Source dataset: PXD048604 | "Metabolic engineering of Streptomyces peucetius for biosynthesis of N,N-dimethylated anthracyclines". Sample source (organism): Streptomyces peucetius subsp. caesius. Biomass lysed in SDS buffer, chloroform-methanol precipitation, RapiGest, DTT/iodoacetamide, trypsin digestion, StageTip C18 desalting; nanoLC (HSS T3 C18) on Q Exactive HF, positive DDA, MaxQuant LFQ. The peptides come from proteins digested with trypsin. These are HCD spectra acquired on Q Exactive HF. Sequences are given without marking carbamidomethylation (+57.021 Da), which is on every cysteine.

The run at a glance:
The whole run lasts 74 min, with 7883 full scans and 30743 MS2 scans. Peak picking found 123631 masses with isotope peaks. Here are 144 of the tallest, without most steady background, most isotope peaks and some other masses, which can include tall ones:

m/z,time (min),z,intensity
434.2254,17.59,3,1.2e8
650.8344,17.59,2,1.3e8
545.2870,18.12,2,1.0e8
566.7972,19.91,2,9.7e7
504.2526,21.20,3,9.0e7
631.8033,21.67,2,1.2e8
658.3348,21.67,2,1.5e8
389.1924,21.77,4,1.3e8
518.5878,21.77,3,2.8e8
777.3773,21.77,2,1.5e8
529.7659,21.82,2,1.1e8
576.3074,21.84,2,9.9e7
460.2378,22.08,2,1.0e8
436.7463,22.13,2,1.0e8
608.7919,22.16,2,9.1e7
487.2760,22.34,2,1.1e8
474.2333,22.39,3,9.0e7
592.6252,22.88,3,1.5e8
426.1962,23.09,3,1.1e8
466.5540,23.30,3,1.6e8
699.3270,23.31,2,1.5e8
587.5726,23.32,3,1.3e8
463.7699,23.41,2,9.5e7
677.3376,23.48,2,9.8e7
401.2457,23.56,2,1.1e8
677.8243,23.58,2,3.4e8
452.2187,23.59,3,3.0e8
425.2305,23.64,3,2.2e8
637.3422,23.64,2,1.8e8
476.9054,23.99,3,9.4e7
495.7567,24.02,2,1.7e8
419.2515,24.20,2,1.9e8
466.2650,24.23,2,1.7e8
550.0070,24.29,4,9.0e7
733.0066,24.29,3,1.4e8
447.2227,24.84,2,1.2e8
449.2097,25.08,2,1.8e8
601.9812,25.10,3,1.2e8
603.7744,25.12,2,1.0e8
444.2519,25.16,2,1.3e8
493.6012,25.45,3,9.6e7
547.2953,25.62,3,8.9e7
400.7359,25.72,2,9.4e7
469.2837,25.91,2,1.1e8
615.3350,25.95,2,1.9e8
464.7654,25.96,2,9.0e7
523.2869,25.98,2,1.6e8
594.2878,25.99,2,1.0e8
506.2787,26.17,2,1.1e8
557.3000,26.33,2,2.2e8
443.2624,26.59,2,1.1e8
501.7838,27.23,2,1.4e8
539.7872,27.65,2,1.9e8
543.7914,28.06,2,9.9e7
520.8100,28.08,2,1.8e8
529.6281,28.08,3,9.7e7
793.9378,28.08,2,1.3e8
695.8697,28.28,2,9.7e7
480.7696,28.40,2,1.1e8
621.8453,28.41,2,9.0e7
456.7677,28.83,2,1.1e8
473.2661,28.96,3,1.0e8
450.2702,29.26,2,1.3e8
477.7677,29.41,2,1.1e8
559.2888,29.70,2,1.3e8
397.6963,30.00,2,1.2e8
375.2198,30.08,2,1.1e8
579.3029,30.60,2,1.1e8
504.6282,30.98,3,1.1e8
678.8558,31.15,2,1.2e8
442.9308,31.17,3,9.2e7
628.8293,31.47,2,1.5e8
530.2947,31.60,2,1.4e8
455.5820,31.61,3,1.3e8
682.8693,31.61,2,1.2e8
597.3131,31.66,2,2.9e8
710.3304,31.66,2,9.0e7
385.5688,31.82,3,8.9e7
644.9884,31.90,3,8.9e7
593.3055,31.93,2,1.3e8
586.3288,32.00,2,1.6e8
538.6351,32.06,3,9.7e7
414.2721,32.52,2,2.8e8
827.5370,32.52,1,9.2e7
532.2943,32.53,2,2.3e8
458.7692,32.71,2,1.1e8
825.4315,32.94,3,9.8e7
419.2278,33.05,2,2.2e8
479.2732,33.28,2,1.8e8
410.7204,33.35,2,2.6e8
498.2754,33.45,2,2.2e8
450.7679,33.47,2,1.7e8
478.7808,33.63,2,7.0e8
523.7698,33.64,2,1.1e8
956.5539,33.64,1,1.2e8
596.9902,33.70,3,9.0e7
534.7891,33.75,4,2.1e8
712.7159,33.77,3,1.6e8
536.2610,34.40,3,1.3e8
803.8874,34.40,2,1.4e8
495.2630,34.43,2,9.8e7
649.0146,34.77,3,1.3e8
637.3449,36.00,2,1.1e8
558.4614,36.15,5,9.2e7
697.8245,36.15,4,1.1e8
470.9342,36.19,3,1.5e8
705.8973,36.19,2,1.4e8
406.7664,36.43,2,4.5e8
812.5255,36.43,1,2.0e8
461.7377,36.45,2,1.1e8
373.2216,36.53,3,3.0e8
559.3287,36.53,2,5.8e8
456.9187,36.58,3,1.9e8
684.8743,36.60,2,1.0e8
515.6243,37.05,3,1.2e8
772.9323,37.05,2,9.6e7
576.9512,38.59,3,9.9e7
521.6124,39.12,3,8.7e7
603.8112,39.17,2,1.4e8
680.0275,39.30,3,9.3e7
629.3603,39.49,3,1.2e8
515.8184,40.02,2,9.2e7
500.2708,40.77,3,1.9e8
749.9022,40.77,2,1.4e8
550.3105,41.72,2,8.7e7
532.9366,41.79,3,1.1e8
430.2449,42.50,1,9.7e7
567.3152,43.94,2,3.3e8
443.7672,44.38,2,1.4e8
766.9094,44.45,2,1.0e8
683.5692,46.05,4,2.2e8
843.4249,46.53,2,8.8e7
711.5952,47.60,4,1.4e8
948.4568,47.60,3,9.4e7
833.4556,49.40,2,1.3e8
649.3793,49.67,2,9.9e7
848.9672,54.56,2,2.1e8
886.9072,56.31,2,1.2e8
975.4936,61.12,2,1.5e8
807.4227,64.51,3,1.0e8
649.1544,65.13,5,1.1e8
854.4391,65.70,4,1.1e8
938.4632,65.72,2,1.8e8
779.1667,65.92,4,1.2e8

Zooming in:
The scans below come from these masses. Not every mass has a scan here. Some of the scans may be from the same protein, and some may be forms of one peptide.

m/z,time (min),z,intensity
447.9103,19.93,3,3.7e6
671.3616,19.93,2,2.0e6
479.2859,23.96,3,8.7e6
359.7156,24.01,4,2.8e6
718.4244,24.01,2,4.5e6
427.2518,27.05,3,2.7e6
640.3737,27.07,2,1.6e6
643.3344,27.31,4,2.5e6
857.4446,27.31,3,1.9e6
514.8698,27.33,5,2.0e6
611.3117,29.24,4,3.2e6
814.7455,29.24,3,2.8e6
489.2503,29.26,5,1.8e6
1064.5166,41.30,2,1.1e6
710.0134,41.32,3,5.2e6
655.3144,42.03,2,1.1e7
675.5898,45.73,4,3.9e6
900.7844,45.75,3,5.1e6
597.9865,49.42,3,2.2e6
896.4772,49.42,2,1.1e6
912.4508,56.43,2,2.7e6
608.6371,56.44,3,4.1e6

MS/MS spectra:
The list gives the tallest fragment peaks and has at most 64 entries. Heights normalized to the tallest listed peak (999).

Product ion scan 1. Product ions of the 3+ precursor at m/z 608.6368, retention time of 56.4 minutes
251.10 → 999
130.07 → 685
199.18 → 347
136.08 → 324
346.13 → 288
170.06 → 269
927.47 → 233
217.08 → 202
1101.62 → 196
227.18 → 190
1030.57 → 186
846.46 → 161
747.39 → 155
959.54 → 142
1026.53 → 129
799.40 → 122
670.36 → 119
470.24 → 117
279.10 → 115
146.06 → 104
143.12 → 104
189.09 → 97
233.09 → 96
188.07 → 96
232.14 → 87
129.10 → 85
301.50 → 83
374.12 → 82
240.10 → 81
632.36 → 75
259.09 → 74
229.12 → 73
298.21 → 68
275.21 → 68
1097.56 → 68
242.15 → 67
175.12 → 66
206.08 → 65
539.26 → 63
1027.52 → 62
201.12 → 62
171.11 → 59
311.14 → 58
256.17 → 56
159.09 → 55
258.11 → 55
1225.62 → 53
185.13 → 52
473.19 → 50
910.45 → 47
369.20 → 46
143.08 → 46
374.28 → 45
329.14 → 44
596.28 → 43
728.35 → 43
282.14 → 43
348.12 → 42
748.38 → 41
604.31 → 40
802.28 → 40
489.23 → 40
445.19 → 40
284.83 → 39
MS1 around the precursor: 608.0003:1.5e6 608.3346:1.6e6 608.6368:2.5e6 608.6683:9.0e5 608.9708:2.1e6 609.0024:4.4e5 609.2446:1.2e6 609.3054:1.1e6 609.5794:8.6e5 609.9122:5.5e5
Assignments:
129.10	y1-H2O
136.08	imm. Y
242.15	VAA internal
251.10	a2
256.17	AAL internal
275.21	y2
279.10	b2
346.13	SEE internal
348.12	b3-H2O
374.12	DEE internal
374.28	y3
445.19	SEEV internal
473.19	VDEE internal
632.36	y5
747.39	y6
846.46	y7
959.54	y8
1030.57	y9
1101.62	y10
Putative peptide: DYSEEVAALVDEEVKK 0.99
Protein: ATP-dependent zinc metalloprotease FtsH (ftsH, A0ABY6I9C2)
Another precursor seems to contribute: LLAAVEQAVQETVTHGR (3+, m/z 608.00): y1 175.12, b2 227.18, y2 232.14, b3 298.21, y3 369.20, y4 470.24, y6 670.36, y7 799.40, y8 927.47, y9 1026.53

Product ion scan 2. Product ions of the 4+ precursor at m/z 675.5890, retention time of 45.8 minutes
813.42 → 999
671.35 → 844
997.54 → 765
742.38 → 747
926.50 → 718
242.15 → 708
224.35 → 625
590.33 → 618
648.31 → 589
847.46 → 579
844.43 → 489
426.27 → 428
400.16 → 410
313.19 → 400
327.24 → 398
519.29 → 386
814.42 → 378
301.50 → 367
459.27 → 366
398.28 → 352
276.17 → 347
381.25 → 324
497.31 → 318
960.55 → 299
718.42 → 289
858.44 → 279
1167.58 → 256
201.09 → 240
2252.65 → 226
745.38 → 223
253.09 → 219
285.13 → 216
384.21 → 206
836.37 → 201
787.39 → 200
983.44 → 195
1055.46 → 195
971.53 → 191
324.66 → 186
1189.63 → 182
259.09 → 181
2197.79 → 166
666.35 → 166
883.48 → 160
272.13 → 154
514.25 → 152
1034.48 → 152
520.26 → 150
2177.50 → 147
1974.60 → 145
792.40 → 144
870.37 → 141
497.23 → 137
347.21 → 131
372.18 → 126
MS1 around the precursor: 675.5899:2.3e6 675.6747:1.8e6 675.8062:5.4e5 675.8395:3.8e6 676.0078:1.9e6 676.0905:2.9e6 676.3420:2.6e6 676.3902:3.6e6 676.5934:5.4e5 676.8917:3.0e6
Assignments:
272.13	b3
347.21	y3
400.16	FHD internal
514.25	b5
519.29	y5
590.33	y6
666.35	y13²⁺
718.42	y7
742.38	b7-H2O
745.38	y15²⁺
787.39	y16-NH3²⁺
844.43	y17²⁺
847.46	y8
960.55	y9
1189.63	y11
Putative peptide: AAEELVFHDPTTGAANDIEKATATAR 0.90
Protein: ATP-dependent zinc metalloprotease FtsH (ftsH, A0ABY6I9C2)
Another precursor seems to contribute: YRAEQPILAFTTDQDTR (3+, m/z 675.68): y2 276.17, b5 648.31, y7 836.37, b8 971.53, y8 983.44

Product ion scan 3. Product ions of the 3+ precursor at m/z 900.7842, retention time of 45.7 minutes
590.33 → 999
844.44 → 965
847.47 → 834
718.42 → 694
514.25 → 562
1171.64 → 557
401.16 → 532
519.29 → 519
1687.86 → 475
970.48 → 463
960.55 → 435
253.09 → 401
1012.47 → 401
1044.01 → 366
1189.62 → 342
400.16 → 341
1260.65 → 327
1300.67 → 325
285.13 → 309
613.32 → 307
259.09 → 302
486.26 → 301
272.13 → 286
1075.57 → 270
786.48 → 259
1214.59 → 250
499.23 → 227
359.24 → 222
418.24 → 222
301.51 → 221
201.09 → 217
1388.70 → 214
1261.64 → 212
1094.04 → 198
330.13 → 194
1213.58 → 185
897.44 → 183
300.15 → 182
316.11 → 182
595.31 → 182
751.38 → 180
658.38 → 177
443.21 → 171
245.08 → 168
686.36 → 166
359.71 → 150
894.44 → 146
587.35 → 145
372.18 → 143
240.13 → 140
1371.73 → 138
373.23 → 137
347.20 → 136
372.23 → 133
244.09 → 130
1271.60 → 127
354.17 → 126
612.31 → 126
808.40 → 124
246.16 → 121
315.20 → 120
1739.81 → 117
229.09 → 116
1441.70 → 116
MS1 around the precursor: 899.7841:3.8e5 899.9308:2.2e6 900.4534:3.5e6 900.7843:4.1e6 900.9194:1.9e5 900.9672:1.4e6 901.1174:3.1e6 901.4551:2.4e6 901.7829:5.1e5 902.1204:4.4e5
Assignments:
201.09	AE internal
246.16	y2
253.09	HD internal
259.09	EE internal
272.13	b3
285.13	FH internal
300.15	PTT internal
330.13	AEE internal
347.20	y3
354.17	EEL-H2O internal
359.71	y7²⁺
372.18	EEL internal
372.23	KATA internal
400.16	FHD internal
401.16	b4
418.24	y4
443.21	AEEL internal
499.23	VFHD internal
514.25	b5
519.29	y5
590.33	y6
595.31	y11²⁺
613.32	b6
686.36	y14-NH3²⁺
718.42	y7
844.44	y17²⁺
847.47	y8
894.44	prec-H2O³⁺
897.44	b8
960.55	y9
970.48	y19²⁺
1012.47	b9
1044.01	y20²⁺
1075.57	y10
1189.62	y11
1214.59	y23²⁺
1260.65	y12
1388.70	y14
1687.86	y17
1739.81	b17
Putative peptide: AAEELVFHDPTTGAANDIEKATATAR at M+1 0.99
Protein: ATP-dependent zinc metalloprotease FtsH (ftsH, A0ABY6I9C2)

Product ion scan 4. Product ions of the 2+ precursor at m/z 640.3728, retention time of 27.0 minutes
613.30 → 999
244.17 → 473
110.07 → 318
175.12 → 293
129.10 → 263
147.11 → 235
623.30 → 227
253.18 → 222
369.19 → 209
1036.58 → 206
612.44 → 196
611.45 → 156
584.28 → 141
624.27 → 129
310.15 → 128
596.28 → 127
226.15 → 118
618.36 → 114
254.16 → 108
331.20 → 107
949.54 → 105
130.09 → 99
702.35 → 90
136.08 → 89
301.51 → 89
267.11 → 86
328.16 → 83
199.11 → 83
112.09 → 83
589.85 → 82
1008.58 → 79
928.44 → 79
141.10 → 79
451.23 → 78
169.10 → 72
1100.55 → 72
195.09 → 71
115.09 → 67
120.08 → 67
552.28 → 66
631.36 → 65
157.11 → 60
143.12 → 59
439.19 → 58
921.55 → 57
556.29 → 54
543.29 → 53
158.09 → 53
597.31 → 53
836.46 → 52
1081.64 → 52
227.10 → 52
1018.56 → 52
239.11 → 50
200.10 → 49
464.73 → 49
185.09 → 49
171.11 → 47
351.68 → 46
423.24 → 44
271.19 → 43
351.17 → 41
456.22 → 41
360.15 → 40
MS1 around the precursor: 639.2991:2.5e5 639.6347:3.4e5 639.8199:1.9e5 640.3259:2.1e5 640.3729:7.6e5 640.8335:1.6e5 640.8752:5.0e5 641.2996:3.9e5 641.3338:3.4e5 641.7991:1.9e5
Assignments:
112.09	imm. R-NH3
129.10	y1-H2O
130.09	y1-NH3
147.11	y1
171.11	a2
199.11	b2
226.15	y2-H2O
244.17	y2
331.20	y3
543.29	b5
589.85	y11²⁺
631.36	prec-H2O²⁺
836.46	b8
921.55	a9
949.54	b9
1008.58	a10
1018.56	b10-H2O
1036.58	b10
1081.64	y10
Putative peptide: TPSTRPPVLSPK 0.99
Protein: ATP-dependent zinc metalloprotease FtsH (ftsH, A0ABY6I9C2)

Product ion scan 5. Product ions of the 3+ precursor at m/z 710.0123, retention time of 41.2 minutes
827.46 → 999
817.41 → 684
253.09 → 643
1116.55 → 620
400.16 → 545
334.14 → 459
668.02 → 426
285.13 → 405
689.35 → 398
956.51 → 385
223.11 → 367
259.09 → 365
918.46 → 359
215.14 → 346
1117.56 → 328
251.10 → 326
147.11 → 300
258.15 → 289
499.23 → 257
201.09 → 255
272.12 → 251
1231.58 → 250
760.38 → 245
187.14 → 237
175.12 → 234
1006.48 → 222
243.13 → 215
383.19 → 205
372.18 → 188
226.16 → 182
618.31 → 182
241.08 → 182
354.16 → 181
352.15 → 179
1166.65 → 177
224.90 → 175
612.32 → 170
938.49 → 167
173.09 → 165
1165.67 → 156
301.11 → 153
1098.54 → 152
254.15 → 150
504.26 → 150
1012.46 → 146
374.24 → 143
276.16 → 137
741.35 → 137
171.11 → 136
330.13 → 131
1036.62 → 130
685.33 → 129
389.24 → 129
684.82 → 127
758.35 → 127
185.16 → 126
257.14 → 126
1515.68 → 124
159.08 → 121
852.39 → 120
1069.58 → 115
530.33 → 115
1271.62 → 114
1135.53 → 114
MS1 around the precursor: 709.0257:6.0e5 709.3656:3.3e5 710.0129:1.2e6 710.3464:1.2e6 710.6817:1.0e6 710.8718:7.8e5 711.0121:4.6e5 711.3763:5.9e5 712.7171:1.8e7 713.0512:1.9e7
Compared with scan 2, this peptide measures about 571.31 Da lighter. Shared peaks include that scan's b3. Shifted by that mass: scan 2's y9 to 389.24 (y3 here), y11 to 618.31 (y5 here).
Assignments:
147.11	y1
258.15	y2-H2O
272.12	b3
276.16	y2
301.11	AND internal
330.13	AEE internal
372.18	y7-NH3²⁺
389.24	y3
400.16	FHD internal
499.23	VFHD internal
504.26	y4
618.31	y5
684.82	b13²⁺
685.33	b13²⁺ isotope
689.35	y6
758.35	y14²⁺
760.38	b7
817.41	y8
918.46	y9
1012.46	b9
1098.54	y11-H2O
1116.55	y11
1231.58	y12
1515.68	y14
Putative peptide: AAEELVFHDPTTGAANDIEK 0.99
Protein: ATP-dependent zinc metalloprotease FtsH (ftsH, A0ABY6I9C2)

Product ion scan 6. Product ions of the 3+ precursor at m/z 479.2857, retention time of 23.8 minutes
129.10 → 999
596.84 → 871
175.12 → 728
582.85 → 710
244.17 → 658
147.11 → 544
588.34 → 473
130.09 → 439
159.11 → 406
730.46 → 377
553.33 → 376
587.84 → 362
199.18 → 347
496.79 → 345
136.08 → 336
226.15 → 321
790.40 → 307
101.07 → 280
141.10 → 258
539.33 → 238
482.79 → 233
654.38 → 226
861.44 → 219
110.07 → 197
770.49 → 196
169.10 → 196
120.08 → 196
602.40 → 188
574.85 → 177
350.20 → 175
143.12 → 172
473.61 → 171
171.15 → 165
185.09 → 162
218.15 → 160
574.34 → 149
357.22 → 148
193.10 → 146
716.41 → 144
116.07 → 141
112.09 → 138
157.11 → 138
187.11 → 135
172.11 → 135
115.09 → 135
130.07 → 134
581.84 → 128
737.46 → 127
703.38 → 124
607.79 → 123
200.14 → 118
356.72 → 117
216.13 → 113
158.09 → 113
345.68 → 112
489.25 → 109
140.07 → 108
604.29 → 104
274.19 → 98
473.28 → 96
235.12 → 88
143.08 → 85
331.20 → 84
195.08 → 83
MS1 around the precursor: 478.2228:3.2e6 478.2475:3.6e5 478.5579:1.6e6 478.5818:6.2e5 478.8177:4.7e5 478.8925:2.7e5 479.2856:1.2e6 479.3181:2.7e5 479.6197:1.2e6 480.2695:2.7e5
Against scan 4, the neutral mass is about 156.10 Da heavier. Shared peaks include scan 4's y1, y2 and y3.
Assignments:
112.09	imm. R-NH3
129.10	y1-H2O
130.09	y1-NH3
147.11	y1
226.15	y2-H2O
244.17	y2
331.20	y3
350.20	b6²⁺
473.28	prec-H2O³⁺
473.61	prec-NH3³⁺
496.79	b9²⁺
553.33	b10²⁺
587.84	b11-H2O²⁺
588.34	b11-H2O²⁺ isotope
596.84	b11²⁺
737.46	y7
Putative peptide: RTPSTRPPVLSPK 0.90
Protein: ATP-dependent zinc metalloprotease FtsH (ftsH, A0ABY6I9C2)

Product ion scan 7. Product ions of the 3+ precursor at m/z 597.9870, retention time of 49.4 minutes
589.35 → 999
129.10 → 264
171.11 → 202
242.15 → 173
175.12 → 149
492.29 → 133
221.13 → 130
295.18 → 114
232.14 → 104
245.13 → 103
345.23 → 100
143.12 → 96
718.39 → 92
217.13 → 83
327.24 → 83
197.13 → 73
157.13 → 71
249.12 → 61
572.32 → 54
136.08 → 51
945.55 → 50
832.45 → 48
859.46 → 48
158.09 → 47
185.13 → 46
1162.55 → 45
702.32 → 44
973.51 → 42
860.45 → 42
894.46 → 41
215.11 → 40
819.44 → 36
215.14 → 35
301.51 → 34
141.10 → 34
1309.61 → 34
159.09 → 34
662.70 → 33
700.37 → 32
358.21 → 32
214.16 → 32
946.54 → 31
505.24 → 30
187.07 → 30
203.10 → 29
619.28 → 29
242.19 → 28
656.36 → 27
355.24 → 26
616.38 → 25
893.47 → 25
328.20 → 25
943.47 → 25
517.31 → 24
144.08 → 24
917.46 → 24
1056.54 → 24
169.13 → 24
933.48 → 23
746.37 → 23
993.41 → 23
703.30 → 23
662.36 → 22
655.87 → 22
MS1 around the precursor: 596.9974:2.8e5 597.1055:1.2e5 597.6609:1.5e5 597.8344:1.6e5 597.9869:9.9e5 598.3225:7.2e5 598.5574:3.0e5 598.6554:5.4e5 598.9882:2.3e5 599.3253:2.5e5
Assignments:
143.12	a2
157.13	AI-CO internal
158.09	y1-NH3
171.11	b2
175.12	y1
185.13	AI internal
214.16	a3
215.11	y2-NH3
217.13	PF-CO internal
232.14	y2
242.15	b3
242.19	IK internal
245.13	PF internal
295.18	y5²⁺
327.24	a4
328.20	y3-NH3
345.23	y3
355.24	b4
358.21	PFL internal
492.29	y4
572.32	y5-NH3
589.35	y5
700.37	y6-H2O
718.39	y6
819.44	y7
859.46	b9
933.48	y8
973.51	b10
1056.54	b11-H2O
1162.55	y11
1309.61	y12
Putative peptide: LGAIKFGGDNTEPFLGR 0.99
Protein: ATP-dependent zinc metalloprotease FtsH (ftsH, A0ABY6I9C2)

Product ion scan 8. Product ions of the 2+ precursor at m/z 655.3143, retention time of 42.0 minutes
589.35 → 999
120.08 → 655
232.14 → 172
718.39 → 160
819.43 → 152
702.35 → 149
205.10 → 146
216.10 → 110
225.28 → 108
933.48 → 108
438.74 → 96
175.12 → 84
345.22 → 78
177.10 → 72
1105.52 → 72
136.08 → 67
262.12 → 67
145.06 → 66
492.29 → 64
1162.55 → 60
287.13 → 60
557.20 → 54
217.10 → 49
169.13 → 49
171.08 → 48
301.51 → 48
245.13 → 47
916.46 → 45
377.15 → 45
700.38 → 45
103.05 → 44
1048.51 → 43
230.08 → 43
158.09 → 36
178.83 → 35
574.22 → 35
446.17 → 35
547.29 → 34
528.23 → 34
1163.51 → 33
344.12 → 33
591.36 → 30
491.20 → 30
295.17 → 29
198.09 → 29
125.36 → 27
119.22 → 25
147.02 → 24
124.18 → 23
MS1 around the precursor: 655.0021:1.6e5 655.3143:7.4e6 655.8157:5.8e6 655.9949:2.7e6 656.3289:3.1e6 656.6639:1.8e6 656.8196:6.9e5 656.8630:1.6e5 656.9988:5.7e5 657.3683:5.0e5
Against scan 7, the neutral mass is about 482.33 Da lighter. Recurring here: scan 7's y2, y3, y4, y5, y6, y7, y8 and y11. Moved by the same mass: that scan's b9 to 377.15 (b4 here), b10 to 491.20 (b5 here).
Assignments:
120.08	imm. F
158.09	y1-NH3
175.12	y1
177.10	a2
198.09	NT-H2O internal
205.10	b2
216.10	NT internal
230.08	DN internal
232.14	y2
245.13	PF internal
262.12	b3
344.12	GGDN internal
345.22	y3
377.15	b4
491.20	b5
492.29	y4
574.22	b6-H2O
589.35	y5
700.38	y6-H2O
718.39	y6
819.43	y7
916.46	y8-NH3
933.48	y8
1048.51	y9
1105.52	y10
1162.55	y11
Putative peptide: FGGDNTEPFLGR 0.99
Protein: ATP-dependent zinc metalloprotease FtsH (ftsH, A0ABY6I9C2)

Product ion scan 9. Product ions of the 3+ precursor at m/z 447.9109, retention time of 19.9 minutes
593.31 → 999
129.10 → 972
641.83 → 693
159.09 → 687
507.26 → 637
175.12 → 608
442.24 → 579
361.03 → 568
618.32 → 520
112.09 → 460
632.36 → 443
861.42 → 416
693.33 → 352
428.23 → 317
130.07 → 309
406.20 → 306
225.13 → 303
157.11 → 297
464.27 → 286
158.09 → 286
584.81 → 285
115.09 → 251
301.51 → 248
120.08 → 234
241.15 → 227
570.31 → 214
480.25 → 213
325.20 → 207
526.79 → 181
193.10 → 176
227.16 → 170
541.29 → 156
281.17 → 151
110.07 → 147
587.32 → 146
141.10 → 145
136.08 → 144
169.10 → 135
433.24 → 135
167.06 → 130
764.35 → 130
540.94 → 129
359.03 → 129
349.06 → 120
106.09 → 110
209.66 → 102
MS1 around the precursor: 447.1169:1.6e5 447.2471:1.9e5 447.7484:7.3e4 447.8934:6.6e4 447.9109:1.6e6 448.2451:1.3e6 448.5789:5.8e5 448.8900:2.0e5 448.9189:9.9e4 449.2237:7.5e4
Assignments:
112.09	imm. R-NH3
141.10	PA-CO internal
157.11	y1-H2O
158.09	y1-NH3
159.09	imm. W
169.10	PA internal
175.12	y1
241.15	b4²⁺
281.17	b5-NH3²⁺
325.20	b3
406.20	y4
442.24	prec-NH3³⁺
464.27	b4-NH3
507.26	y5
584.81	y11-NH3²⁺
593.31	y11²⁺
632.36	b6-NH3
693.33	y6
764.35	y7
861.42	y8
Putative peptide: RPARPAWTGSSR 0.99
Protein: ATP-dependent zinc metalloprotease FtsH (ftsH, A0ABY6I9C2)

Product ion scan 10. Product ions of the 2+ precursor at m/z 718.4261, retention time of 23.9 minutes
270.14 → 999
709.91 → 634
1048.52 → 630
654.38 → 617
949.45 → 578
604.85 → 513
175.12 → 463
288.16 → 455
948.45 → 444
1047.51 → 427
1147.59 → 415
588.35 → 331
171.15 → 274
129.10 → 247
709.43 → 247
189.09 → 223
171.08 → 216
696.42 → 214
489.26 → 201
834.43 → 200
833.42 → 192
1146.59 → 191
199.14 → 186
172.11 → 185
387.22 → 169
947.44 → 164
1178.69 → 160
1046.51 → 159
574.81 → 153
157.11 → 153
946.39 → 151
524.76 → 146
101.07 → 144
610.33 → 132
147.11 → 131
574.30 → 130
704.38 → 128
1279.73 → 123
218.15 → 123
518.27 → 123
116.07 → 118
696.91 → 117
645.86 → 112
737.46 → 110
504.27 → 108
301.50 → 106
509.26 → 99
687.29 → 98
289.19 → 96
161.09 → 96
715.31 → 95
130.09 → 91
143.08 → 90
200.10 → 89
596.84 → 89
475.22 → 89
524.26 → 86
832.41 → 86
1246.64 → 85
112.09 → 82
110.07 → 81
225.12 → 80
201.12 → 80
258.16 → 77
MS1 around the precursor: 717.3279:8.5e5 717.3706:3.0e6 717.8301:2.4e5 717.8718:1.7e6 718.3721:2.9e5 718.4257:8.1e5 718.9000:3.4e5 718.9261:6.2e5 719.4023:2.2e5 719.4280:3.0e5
The same neutral mass as scan 6, at another charge and at about the same time. Recurring here: scan 6's b11²⁺, y1 and y7.
Assignments:
112.09	imm. R-NH3
129.10	y1-H2O
130.09	y1-NH3
147.11	y1
258.16	b2
596.84	b11²⁺
709.91	prec-NH3²⁺
737.46	y7
1178.69	y11
1279.73	y12
Putative peptide: RTPSTRPPVLSPK 0.90
Protein: ATP-dependent zinc metalloprotease FtsH (ftsH, A0ABY6I9C2)
Another precursor seems to contribute: STVVVDEDGKVER (2+, m/z 716.87): y1 175.12, b2 189.09, b3 288.16, b4 387.22, y5 588.35, y7 832.41, y8 947.44, y9 1046.51

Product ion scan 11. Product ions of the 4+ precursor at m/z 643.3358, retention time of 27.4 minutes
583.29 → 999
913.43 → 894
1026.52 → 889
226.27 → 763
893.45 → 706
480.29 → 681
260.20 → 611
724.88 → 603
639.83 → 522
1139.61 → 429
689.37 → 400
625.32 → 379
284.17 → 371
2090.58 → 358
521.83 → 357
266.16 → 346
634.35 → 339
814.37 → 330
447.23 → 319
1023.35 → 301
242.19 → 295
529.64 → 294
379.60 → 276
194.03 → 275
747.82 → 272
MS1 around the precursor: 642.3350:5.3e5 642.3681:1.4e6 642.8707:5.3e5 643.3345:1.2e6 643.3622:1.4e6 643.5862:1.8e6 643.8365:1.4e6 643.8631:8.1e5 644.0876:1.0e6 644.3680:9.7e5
Assignments:
242.19	b2
266.16	y2-H2O
284.17	y2
447.23	y8²⁺
480.29	y4
583.29	b11²⁺
639.83	b12²⁺
689.37	b13²⁺
724.88	b14²⁺
893.45	y8
Putative peptide: KITAYHEGGHALVAAASPNSDPVHK 0.90
Protein: ATP-dependent zinc metalloprotease FtsH (ftsH, A0ABY6I9C2)

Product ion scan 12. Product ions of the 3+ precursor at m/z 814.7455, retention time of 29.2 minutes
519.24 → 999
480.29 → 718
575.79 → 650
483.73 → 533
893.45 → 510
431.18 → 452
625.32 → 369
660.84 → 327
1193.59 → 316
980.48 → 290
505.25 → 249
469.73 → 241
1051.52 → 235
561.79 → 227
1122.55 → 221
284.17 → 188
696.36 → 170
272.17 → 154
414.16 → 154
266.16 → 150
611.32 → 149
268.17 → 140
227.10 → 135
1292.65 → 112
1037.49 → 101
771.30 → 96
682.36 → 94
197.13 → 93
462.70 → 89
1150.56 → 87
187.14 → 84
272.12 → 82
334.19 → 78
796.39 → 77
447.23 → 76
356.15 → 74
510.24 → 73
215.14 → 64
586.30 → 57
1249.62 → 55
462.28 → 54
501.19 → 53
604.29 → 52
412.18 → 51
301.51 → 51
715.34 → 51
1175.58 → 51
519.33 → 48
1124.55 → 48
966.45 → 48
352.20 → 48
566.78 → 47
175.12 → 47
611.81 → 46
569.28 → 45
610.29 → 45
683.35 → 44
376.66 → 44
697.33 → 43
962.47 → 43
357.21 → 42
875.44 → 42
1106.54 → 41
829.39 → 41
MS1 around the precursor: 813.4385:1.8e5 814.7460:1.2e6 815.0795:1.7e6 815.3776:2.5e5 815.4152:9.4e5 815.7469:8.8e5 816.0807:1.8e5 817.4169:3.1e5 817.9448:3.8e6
Against scan 11, this peptide measures about 128.10 Da lighter. Recurring here: scan 11's y2, y4, y8 and y8²⁺. Shifted by that mass, divided by the ion's charge: scan 11's b11²⁺ to 519.24 (b10²⁺ here), b12²⁺ to 575.79 (b11²⁺ here), b13²⁺ to 625.32 (b12²⁺ here), b14²⁺ to 660.84 (b13²⁺ here).
Assignments:
187.14	a2
197.13	b2-H2O
215.14	b2
266.16	y2-H2O
268.17	b3-H2O
284.17	y2
334.19	PVH internal
414.16	PNSD internal
447.23	y8²⁺
462.28	y4-H2O
480.29	y4
483.73	b9²⁺
510.24	b10-H2O²⁺
519.24	b10²⁺
561.79	y11²⁺
566.78	b11-H2O²⁺
575.79	b11²⁺
586.30	b5
610.29	PNSDPV internal
625.32	b12²⁺
660.84	b13²⁺
682.36	y6
696.36	b14²⁺
697.33	b6-H2O
715.34	b6
796.39	y7
829.39	b8
875.44	y8-H2O
893.45	y8
962.47	y9-H2O
966.45	b9
980.48	y9
1037.49	b10
1051.52	y10
1122.55	y11
1150.56	b11
1175.58	y12-H2O
1193.59	y12
1249.62	b12
1292.65	y13
Putative peptide: ITAYHEGGHALVAAASPNSDPVHK 0.99
Protein: ATP-dependent zinc metalloprotease FtsH (ftsH, A0ABY6I9C2)

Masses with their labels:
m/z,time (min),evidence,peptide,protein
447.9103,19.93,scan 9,RPARPAWTGSSR,ftsH
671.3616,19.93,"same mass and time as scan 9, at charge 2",RPARPAWTGSSR,ftsH
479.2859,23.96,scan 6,RTPSTRPPVLSPK,ftsH
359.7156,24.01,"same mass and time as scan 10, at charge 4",RTPSTRPPVLSPK,ftsH
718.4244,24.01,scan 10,RTPSTRPPVLSPK,ftsH
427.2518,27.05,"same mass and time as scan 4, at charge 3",TPSTRPPVLSPK,ftsH
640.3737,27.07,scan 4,TPSTRPPVLSPK,ftsH
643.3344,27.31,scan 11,KITAYHEGGHALVAAASPNSDPVHK,ftsH
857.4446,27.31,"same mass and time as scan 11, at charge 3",KITAYHEGGHALVAAASPNSDPVHK,ftsH
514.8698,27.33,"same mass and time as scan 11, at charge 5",KITAYHEGGHALVAAASPNSDPVHK,ftsH
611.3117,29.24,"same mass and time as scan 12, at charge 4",ITAYHEGGHALVAAASPNSDPVHK,ftsH
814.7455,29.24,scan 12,ITAYHEGGHALVAAASPNSDPVHK,ftsH
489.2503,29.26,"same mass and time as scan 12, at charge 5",ITAYHEGGHALVAAASPNSDPVHK,ftsH
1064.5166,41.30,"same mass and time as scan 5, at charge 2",AAEELVFHDPTTGAANDIEK,ftsH
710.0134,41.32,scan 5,AAEELVFHDPTTGAANDIEK,ftsH
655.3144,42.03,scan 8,FGGDNTEPFLGR,ftsH
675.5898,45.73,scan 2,AAEELVFHDPTTGAANDIEKATATAR,ftsH
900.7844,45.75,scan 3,AAEELVFHDPTTGAANDIEKATATAR at M+1,ftsH
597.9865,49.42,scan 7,LGAIKFGGDNTEPFLGR,ftsH
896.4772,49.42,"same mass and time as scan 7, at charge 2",LGAIKFGGDNTEPFLGR,ftsH
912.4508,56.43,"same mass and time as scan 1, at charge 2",DYSEEVAALVDEEVKK,ftsH
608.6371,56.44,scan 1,DYSEEVAALVDEEVKK,ftsH

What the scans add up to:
- Scans 1, 2, 3, 4, 5, 6, 7, 8, 9, 10, 11 and 12: 10 peptides of ATP-dependent zinc metalloprotease FtsH (ftsH, A0ABY6I9C2). These scans cover residues 428-452, 493-518, 530-546, 553-568 and 616-640 of its 677 residues.